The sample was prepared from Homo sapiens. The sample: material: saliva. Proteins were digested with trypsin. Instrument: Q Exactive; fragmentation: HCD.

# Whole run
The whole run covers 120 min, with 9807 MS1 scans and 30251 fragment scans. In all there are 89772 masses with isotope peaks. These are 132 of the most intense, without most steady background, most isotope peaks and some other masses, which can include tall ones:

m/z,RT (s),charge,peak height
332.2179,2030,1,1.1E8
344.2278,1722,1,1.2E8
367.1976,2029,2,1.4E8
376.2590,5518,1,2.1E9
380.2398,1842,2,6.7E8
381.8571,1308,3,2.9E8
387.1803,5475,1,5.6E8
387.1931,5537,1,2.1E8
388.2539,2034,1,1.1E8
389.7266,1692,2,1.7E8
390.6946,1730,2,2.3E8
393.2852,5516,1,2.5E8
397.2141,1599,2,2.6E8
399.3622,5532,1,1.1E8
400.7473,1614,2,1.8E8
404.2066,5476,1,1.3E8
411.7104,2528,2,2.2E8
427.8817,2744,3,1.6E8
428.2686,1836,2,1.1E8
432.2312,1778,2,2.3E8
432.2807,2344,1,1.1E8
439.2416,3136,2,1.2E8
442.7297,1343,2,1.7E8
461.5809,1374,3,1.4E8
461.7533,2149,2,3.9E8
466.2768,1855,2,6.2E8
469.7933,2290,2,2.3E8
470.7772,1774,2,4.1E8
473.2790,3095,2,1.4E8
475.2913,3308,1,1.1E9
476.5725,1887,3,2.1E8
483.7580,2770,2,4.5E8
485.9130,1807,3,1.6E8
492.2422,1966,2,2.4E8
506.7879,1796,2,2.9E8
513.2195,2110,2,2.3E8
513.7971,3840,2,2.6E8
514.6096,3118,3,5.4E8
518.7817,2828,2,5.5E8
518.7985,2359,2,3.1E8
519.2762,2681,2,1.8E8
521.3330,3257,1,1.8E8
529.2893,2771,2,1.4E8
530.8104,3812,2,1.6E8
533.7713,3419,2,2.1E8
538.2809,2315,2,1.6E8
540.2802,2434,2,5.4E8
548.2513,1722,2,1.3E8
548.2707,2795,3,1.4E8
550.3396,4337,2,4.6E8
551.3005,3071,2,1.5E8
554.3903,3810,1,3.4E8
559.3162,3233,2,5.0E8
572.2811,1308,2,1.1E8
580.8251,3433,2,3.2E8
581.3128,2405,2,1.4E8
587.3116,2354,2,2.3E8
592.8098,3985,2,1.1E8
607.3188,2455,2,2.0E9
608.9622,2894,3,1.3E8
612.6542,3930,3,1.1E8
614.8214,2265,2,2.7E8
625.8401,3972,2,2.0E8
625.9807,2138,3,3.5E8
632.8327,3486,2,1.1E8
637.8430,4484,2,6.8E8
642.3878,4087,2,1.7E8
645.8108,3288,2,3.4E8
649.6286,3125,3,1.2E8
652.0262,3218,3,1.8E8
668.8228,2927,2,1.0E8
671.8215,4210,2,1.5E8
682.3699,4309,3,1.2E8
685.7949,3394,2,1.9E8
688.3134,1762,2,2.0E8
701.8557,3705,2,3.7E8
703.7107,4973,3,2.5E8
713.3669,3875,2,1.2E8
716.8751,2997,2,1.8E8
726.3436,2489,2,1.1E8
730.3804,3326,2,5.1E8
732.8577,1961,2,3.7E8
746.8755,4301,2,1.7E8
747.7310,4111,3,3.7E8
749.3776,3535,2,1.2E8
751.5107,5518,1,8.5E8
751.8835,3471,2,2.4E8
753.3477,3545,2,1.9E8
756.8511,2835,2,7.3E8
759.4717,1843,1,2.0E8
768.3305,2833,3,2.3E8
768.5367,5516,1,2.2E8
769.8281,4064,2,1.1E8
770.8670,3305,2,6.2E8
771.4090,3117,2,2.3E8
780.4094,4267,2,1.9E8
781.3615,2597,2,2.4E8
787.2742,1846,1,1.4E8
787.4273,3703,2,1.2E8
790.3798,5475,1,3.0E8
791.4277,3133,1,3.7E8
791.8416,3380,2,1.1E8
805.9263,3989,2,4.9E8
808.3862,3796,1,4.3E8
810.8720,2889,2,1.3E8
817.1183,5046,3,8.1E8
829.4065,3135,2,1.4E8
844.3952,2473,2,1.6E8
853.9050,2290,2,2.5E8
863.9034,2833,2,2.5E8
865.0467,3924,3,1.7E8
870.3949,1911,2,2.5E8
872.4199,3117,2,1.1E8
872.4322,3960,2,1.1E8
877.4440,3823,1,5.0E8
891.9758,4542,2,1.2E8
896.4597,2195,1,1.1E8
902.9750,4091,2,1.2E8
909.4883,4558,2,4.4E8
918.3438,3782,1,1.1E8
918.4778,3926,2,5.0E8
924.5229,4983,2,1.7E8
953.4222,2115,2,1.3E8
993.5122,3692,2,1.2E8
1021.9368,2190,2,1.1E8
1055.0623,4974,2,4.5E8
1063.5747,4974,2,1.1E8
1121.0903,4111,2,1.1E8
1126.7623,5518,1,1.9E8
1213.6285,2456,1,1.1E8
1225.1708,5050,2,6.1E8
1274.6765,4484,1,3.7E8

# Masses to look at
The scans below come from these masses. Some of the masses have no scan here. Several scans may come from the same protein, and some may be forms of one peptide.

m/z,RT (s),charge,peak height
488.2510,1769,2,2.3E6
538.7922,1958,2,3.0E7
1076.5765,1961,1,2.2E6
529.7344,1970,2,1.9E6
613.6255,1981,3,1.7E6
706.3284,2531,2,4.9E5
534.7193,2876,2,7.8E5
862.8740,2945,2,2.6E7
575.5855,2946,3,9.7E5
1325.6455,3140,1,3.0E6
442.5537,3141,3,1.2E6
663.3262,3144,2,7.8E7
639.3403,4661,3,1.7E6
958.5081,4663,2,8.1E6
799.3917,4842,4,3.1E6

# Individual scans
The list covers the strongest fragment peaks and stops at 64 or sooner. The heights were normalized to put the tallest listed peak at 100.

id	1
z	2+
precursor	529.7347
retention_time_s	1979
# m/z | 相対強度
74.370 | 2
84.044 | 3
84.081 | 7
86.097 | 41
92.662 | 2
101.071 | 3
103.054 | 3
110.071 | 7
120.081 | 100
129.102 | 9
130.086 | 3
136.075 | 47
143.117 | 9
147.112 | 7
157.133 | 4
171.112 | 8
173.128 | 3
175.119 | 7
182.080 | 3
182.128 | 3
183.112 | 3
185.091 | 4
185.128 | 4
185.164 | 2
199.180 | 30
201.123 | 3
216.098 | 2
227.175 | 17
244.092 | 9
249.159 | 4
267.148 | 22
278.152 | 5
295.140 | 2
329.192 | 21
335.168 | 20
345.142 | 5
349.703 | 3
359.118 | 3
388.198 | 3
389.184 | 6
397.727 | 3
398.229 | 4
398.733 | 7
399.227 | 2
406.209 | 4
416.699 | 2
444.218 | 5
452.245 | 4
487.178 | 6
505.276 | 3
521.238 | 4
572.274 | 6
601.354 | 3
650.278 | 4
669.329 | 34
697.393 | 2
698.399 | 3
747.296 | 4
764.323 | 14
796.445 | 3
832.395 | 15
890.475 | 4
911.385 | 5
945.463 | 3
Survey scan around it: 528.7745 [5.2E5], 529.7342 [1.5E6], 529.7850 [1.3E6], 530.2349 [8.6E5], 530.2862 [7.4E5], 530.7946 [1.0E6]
Sequences that fit:
  FFNEDQMK: 99%
Marked peaks: 147.112 = y(1), 278.152 = y(2), 406.209 = y(3), 521.238 = y(4), 650.278 = y(5), 764.323 = y(6), 911.385 = y(7), 295.140 = b(2), 129.102 = y(1)-H2O, 130.086 = y(1)-NH3, 388.198 = y(3)-H2O, 389.184 = y(3)-NH3, 747.296 = y(6)-NH3, 267.148 = a(2), 359.118 = int. NED, 487.178 = int. NEDQ, 84.044 = immonium E-H2O, 84.081 = immonium K-NH3, 101.071 = immonium Q, 120.081 = immonium F

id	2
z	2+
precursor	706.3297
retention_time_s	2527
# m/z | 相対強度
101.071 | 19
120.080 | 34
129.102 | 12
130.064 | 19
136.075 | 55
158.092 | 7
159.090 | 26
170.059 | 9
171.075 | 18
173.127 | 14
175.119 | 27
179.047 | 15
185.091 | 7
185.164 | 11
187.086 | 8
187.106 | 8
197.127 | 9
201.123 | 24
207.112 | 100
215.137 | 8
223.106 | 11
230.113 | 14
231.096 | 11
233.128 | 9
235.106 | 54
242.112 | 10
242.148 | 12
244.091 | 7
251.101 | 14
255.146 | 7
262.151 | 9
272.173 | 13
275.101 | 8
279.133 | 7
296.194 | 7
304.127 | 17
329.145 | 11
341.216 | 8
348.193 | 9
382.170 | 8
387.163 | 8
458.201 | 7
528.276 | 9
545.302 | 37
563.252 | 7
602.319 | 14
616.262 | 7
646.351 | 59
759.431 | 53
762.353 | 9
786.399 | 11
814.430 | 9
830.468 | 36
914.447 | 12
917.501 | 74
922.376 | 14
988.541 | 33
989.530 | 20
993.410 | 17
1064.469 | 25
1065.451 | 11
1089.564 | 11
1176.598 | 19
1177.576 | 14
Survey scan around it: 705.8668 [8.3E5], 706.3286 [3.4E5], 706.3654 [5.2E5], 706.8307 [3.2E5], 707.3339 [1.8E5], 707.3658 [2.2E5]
Sequences that fit:
  AYLAAC[+57.0215]AQDLC[+57.0215]R: 99%
Marked peaks: 175.119 = y(1), 563.252 = y(4), 762.353 = y(6), 922.376 = y(7), 993.410 = y(8), 1064.469 = y(9), 235.106 = b(2), 348.193 = b(3), 158.092 = y(1)-NH3, 207.112 = a(2), 101.071 = immonium Q, 136.075 = immonium Y

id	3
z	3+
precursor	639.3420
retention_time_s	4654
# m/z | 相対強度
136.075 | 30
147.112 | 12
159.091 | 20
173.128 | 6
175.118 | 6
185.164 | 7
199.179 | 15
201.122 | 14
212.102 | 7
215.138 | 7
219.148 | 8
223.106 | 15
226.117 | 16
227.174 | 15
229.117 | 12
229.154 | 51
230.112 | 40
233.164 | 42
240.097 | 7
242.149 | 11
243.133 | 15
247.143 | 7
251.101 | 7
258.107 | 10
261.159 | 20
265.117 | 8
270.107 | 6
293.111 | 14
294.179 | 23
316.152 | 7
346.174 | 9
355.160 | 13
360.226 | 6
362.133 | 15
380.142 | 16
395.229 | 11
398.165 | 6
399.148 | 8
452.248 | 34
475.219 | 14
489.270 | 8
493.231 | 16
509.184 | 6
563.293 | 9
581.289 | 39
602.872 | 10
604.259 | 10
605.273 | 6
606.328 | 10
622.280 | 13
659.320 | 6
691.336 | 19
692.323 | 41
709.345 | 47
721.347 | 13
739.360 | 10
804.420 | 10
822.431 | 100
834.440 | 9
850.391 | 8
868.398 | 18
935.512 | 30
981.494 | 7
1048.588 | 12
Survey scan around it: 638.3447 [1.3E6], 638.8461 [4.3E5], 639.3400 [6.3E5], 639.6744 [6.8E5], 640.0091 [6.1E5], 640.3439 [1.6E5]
Sequences that fit:
  LFVESYELILQEGTFK: 99%
Marked peaks: 147.112 = y(1), 294.179 = y(2), 395.229 = y(3), 452.248 = y(4), 581.289 = y(5), 709.345 = y(6), 822.431 = y(7), 935.512 = y(8), 1048.588 = y(9), 261.159 = b(2), 360.226 = b(3), 489.270 = b(4), 739.360 = b(6), 868.398 = b(7), 981.494 = b(8), 691.336 = y(6)-H2O, 692.323 = y(6)-NH3, 346.174 = y(6)-H2O^2, 804.420 = y(7)-H2O, 721.347 = b(6)-H2O, 850.391 = b(7)-H2O, 233.164 = a(2), 199.179 = int. LI-CO, 201.122 = int. VE-CO, 215.138 = int. EL-CO, 219.148 = int. FV-CO, 223.106 = int. SY-CO, 227.174 = int. LI, 229.117 = int. VE, 230.112 = int. QE-CO, 240.097 = int. QE-H2O, 242.149 = int. LQ, 243.133 = int. EL, 247.143 = int. FV, 251.101 = int. SY, 258.107 = int. QE, 265.117 = int. YE-CO, 293.111 = int. YE, 362.133 = int. ESY-H2O, 380.142 = int. ESY, 509.184 = int. ESYE, 136.075 = immonium Y

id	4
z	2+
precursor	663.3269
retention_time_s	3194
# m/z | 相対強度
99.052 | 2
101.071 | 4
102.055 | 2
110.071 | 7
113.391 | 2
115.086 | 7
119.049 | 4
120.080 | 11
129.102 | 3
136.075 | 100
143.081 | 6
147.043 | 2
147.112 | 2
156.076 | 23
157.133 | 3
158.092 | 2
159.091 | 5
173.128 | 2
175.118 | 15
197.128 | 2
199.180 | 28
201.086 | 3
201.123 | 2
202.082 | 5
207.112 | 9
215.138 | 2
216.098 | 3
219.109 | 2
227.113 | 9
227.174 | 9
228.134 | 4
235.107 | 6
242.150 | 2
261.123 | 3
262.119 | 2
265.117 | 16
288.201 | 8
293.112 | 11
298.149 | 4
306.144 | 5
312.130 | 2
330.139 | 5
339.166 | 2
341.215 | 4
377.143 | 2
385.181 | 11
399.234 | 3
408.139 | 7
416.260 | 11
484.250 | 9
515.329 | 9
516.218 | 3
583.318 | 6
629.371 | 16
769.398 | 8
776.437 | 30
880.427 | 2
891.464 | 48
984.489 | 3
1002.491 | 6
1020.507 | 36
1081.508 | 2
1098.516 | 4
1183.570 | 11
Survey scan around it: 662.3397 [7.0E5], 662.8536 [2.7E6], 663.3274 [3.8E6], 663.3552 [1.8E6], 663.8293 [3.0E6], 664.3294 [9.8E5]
Sequences that fit:
  AAYEDFNVQLR: 99%
Marked peaks: 175.118 = y(1), 288.201 = y(2), 416.260 = y(3), 515.329 = y(4), 629.371 = y(5), 776.437 = y(6), 891.464 = y(7), 1020.507 = y(8), 1183.570 = y(9), 143.081 = b(2), 306.144 = b(3), 158.092 = y(1)-NH3, 399.234 = y(3)-NH3, 1002.491 = y(8)-H2O, 115.086 = a(2), 207.112 = int. AY-CO, 228.134 = int. VQ, 235.107 = int. AY, 242.150 = int. QL, 262.119 = int. FN, 265.117 = int. YE-CO, 293.112 = int. YE, 341.215 = int. VQL, 377.143 = int. DFN, 408.139 = int. YED, 101.071 = immonium Q, 102.055 = immonium E, 120.080 = immonium F, 136.075 = immonium Y

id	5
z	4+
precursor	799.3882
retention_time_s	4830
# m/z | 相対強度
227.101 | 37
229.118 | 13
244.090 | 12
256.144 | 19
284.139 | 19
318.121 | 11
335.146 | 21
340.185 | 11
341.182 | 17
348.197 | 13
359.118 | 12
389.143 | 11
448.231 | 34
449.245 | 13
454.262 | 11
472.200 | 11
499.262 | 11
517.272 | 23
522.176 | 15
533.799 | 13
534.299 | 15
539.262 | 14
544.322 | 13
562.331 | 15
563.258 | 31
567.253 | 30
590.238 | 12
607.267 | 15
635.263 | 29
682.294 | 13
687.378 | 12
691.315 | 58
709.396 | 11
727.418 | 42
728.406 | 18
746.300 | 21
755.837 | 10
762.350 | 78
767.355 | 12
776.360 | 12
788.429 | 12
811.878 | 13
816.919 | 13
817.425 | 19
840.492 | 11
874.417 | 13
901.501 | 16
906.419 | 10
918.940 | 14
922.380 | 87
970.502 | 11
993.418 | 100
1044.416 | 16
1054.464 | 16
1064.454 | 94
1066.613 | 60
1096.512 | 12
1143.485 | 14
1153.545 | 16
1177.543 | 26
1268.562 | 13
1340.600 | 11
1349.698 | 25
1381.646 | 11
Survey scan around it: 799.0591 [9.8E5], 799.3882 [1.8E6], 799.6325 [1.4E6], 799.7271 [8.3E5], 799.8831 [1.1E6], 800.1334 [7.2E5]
Relative to scan 2, the neutral mass is about 1782.88 Da heavier. Recurring here: that scan's y(4), y(6), y(7), y(8) and y(9).
Sequences that fit:
  TLLGPAFAEC[+57.0215]HALVDSTAYLAAC[+57.0215]AQDLC[+57.0215]R: 90%
Marked peaks: 335.146 = y(2), 448.231 = y(3), 563.258 = y(4), 691.315 = y(5), 762.350 = y(6), 922.380 = y(7), 993.418 = y(8), 1064.454 = y(9), 1177.543 = y(10), 1340.600 = y(11), 318.121 = y(2)-NH3, 918.940 = b(18)-H2O^2

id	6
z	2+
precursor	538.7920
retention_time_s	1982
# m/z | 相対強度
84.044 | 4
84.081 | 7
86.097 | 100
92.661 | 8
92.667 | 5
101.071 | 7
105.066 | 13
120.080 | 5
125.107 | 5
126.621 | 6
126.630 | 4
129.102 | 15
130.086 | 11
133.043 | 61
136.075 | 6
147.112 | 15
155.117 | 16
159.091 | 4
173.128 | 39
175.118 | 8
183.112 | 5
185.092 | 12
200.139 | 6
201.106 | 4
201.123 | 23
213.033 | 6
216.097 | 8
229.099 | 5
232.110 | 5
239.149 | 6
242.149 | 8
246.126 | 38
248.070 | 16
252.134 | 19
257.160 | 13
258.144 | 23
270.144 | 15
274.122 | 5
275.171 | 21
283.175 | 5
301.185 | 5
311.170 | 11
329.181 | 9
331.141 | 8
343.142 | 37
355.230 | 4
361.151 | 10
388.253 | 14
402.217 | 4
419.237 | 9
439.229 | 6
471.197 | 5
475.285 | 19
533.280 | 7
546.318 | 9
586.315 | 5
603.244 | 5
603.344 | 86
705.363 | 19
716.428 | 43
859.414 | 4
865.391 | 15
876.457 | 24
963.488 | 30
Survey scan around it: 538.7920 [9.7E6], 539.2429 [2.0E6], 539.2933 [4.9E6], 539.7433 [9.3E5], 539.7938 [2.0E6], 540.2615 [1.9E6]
Sequences that fit:
  LSC[+57.0215]LGASLQK: 99%
Marked peaks: 147.112 = y(1), 275.171 = y(2), 388.253 = y(3), 475.285 = y(4), 546.318 = y(5), 603.344 = y(6), 716.428 = y(7), 876.457 = y(8), 963.488 = y(9), 201.123 = b(2), 361.151 = b(3), 129.102 = y(1)-H2O, 130.086 = y(1)-NH3, 257.160 = y(2)-H2O, 258.144 = y(2)-NH3, 586.315 = y(6)-NH3, 183.112 = b(2)-H2O, 343.142 = b(3)-H2O, 173.128 = a(2), 216.097 = int. GAS, 242.149 = int. LQ, 246.126 = int. C[+57.0215]L-CO, 248.070 = int. SC[+57.0215], 274.122 = int. C[+57.0215]L, 311.170 = int. SLQ-H2O, 329.181 = int. SLQ, 331.141 = int. C[+57.0215]LG, 84.044 = immonium Q-NH3, 84.081 = immonium K-NH3, 86.097 = immonium L/I, 101.071 = immonium Q, 133.043 = immonium C(cam)

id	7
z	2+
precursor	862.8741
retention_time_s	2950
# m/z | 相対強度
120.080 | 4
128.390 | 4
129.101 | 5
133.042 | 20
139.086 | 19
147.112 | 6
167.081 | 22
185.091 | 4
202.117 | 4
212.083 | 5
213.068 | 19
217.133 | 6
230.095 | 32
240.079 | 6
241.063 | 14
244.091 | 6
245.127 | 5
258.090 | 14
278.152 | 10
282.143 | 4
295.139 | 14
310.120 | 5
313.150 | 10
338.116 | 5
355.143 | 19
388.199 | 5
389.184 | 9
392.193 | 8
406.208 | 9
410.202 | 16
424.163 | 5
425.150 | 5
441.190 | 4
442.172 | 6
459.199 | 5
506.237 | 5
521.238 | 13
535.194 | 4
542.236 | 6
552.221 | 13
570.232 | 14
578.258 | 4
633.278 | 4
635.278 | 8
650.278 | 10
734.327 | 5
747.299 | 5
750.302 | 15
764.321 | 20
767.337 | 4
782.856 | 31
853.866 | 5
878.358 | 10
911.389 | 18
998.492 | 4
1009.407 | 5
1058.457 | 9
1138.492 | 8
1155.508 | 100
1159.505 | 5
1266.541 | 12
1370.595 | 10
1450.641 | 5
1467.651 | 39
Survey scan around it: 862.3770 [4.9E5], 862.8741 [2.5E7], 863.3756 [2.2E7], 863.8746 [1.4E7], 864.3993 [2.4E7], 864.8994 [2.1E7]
Against scan 1, this peptide measures about 666.28 Da heavier. Recurring here: that scan's y(1), y(2), y(3), y(4), y(5), y(6) and y(7).
Sequences that fit:
  C[+57.0215]PPSQPFFNEDQMK: 99%
Marked peaks: 147.112 = y(1), 278.152 = y(2), 406.208 = y(3), 521.238 = y(4), 650.278 = y(5), 764.321 = y(6), 911.389 = y(7), 1058.457 = y(8), 1155.508 = y(9), 578.258 = y(9)^2, 1370.595 = y(11), 1467.651 = y(12), 734.327 = y(12)^2, 782.856 = y(13)^2, 258.090 = b(2), 355.143 = b(3), 442.172 = b(4), 570.232 = b(5), 129.101 = y(1)-H2O, 388.199 = y(3)-H2O, 389.184 = y(3)-NH3, 747.299 = y(6)-NH3, 1138.492 = y(9)-NH3, 1266.541 = y(10)-NH3, 633.278 = y(10)-H2O^2, 240.079 = b(2)-H2O, 424.163 = b(4)-H2O, 552.221 = b(5)-H2O, 133.042 = a(1), 230.095 = a(2), 542.236 = a(5), 853.866 = precursor-H2O^2, 167.081 = int. PS-H2O, 185.091 = int. PS, 217.133 = int. PF-CO, 244.091 = int. NE, 245.127 = int. PF, 282.143 = int. PPS, 295.139 = int. PSQ-H2O, 313.150 = int. PSQ, 392.193 = int. PFF, 410.202 = int. PPSQ, 506.237 = int. PFFN, 635.278 = int. PFFNE, 750.302 = int. PFFNED, 120.080 = immonium F

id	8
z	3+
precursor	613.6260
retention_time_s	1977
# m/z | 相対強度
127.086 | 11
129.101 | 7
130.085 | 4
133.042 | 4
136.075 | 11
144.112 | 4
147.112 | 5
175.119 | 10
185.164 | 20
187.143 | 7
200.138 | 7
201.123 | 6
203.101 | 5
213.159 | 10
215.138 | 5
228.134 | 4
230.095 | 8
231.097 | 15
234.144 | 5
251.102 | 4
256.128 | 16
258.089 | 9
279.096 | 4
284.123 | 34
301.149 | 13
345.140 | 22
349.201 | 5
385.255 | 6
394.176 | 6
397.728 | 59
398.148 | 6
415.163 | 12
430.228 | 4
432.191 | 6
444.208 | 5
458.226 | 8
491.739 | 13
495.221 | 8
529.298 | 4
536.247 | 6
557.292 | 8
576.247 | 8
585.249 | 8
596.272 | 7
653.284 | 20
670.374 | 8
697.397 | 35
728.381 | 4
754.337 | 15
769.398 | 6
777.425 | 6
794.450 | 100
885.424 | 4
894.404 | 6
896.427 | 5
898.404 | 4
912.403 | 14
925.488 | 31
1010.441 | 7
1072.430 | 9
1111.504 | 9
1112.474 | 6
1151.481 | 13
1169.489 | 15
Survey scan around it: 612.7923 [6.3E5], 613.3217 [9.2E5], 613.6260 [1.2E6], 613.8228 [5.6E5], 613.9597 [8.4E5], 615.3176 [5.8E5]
Sequences that fit:
  IVTENIPC[+57.0215]GTTGTTC[+57.0215]SK: 99%
Marked peaks: 147.112 = y(1), 234.144 = y(2), 394.176 = y(3), 495.221 = y(4), 596.272 = y(5), 653.284 = y(6), 754.337 = y(7), 912.403 = y(9), 1072.430 = y(10), 1169.489 = y(11), 585.249 = y(11)^2, 213.159 = b(2), 557.292 = b(5), 670.374 = b(6), 129.101 = y(1)-H2O, 130.085 = y(1)-NH3, 894.404 = y(9)-H2O, 1151.481 = y(11)-H2O, 576.247 = y(11)-H2O^2, 185.164 = a(2), 529.298 = a(5), 345.140 = int. TEN, 444.208 = int. VTEN, 458.226 = int. TENI, 133.042 = immonium C(cam)

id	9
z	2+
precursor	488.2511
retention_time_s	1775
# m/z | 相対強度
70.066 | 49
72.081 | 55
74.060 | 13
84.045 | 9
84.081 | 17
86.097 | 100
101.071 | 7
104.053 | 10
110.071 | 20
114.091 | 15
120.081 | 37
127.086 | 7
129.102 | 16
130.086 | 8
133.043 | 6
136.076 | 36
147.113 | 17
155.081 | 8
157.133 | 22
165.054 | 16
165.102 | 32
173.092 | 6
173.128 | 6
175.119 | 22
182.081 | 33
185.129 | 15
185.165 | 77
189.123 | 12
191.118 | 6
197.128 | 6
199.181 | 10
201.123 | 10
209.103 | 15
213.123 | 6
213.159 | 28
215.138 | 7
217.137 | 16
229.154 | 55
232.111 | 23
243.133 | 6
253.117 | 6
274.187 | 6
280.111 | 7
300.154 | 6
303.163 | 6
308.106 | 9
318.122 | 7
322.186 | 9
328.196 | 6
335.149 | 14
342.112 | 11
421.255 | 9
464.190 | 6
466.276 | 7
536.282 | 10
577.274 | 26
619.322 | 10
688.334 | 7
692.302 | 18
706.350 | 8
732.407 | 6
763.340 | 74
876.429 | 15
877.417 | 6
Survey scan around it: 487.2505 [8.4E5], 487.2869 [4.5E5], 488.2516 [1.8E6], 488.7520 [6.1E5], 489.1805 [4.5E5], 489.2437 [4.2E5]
Sequences that fit:
  VLADIEC[+57.0215]R: 99%
Marked peaks: 175.119 = y(1), 335.149 = y(2), 464.190 = y(3), 577.274 = y(4), 692.302 = y(5), 763.340 = y(6), 876.429 = y(7), 213.159 = b(2), 318.122 = y(2)-NH3, 185.165 = a(2), 300.154 = int. LAD, 72.081 = immonium V, 84.045 = immonium E-H2O, 86.097 = immonium L/I, 133.043 = immonium C(cam)

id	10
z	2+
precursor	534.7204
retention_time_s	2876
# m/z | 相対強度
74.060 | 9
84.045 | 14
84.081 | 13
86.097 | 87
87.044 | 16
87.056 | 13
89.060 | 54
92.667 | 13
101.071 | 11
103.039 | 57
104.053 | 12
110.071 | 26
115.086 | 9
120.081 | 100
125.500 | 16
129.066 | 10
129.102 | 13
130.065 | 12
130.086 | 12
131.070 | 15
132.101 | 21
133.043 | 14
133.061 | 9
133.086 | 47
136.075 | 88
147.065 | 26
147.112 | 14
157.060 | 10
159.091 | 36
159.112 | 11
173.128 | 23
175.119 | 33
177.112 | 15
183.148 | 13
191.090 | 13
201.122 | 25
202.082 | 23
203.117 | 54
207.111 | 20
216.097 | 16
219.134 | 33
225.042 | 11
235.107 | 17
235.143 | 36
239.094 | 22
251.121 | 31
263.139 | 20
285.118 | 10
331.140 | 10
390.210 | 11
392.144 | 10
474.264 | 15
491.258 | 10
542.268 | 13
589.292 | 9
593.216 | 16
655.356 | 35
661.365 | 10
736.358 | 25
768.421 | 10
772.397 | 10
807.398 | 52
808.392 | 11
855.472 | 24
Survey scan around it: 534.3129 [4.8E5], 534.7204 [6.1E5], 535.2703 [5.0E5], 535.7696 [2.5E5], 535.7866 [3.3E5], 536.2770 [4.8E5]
Sequences that fit:
  NSFEDPC[+57.0215]SL: 65%
  other: 35%
Marked peaks: 132.101 = y(1), 219.134 = y(2), 202.082 = b(2), 593.216 = b(5), 201.122 = y(2)-H2O, 331.140 = b(3)-H2O, 87.056 = a(1), 392.144 = int. FED, 84.045 = immonium E-H2O, 86.097 = immonium L/I, 120.081 = immonium F, 133.043 = immonium C(cam)

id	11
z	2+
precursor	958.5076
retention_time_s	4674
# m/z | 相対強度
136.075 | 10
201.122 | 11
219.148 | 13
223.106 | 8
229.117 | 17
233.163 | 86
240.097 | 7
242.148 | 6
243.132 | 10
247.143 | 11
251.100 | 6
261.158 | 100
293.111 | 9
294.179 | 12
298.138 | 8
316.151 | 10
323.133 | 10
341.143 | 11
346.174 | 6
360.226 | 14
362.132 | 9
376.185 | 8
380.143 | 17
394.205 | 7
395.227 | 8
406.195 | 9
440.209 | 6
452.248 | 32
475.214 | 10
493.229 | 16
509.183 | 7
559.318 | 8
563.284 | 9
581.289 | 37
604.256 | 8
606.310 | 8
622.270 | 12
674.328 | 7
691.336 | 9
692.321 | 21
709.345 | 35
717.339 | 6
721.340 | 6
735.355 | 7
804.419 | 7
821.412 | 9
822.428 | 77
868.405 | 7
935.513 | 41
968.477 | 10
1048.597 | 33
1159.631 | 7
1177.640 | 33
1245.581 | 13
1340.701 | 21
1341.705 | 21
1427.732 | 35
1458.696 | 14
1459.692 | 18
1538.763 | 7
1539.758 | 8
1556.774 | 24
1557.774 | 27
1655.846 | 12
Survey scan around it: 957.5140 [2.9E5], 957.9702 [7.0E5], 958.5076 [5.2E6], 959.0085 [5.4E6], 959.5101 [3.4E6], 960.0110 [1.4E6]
Same neutral mass as scan 3, at another charge and at about the same time. Shared peaks include scan 3's y(2), y(3), y(4), y(5), y(6), y(7), y(8) and y(9).
Sequences that fit:
  LFVESYELILQEGTFK: 99%
Marked peaks: 294.179 = y(2), 395.227 = y(3), 452.248 = y(4), 581.289 = y(5), 709.345 = y(6), 822.428 = y(7), 935.513 = y(8), 1048.597 = y(9), 1177.640 = y(10), 1340.701 = y(11), 1427.732 = y(12), 1556.774 = y(13), 1655.846 = y(14), 261.158 = b(2), 360.226 = b(3), 868.405 = b(7), 563.284 = y(5)-H2O, 691.336 = y(6)-H2O, 692.321 = y(6)-NH3, 804.419 = y(7)-H2O, 1159.631 = y(10)-H2O, 1538.763 = y(13)-H2O, 1539.758 = y(13)-NH3, 233.163 = a(2), 201.122 = int. VE-CO, 219.148 = int. FV-CO, 223.106 = int. SY-CO, 229.117 = int. VE, 242.148 = int. LQ, 243.132 = int. EL, 247.143 = int. FV, 251.100 = int. SY, 293.111 = int. YE, 298.138 = int. VES-H2O, 316.151 = int. VES, 362.132 = int. ESY-H2O, 376.185 = int. FVE, 380.143 = int. ESY, 406.195 = int. YEL, 493.229 = int. SYEL, 509.183 = int. ESYE, 136.075 = immonium Y, 1341.705 = y(11) 13C, 1557.774 = y(13) 13C

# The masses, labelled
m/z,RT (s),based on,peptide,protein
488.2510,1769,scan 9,VLADIEC[+57.0215]R,MUC5B
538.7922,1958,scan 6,LSC[+57.0215]LGASLQK,MUC5B
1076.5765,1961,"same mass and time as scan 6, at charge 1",LSC[+57.0215]LGASLQK,MUC5B
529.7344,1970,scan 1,FFNEDQMK,MUC5B
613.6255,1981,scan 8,IVTENIPC[+57.0215]GTTGTTC[+57.0215]SK,MUC5B
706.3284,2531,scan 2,AYLAAC[+57.0215]AQDLC[+57.0215]R,MUC5B
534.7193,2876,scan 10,NSFEDPC[+57.0215]SL (uncertain),"MUC5B (or a close relative), if the peptide is right"
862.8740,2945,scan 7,C[+57.0215]PPSQPFFNEDQMK,MUC5B
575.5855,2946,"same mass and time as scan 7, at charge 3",C[+57.0215]PPSQPFFNEDQMK,MUC5B
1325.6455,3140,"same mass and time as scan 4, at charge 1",AAYEDFNVQLR,MUC5B
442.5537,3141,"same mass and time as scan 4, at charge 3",AAYEDFNVQLR,MUC5B
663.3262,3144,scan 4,AAYEDFNVQLR,MUC5B
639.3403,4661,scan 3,LFVESYELILQEGTFK,MUC5B
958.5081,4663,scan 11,LFVESYELILQEGTFK,MUC5B
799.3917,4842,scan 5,TLLGPAFAEC[+57.0215]HALVDSTAYLAAC[+57.0215]AQDLC[+57.0215]R,MUC5B

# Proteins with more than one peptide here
- Scans 1, 2, 3, 4, 5, 6, 7, 8, 9 and 11: 9 peptides of Mucin-5B (MUC5B, Q9HC84). These scans cover residues 109-119, 265-293, 781-790, 937-953, 957-972, 1200-1213 and 1374-1381 of its 5762 residues. Scan 10 may belong here too.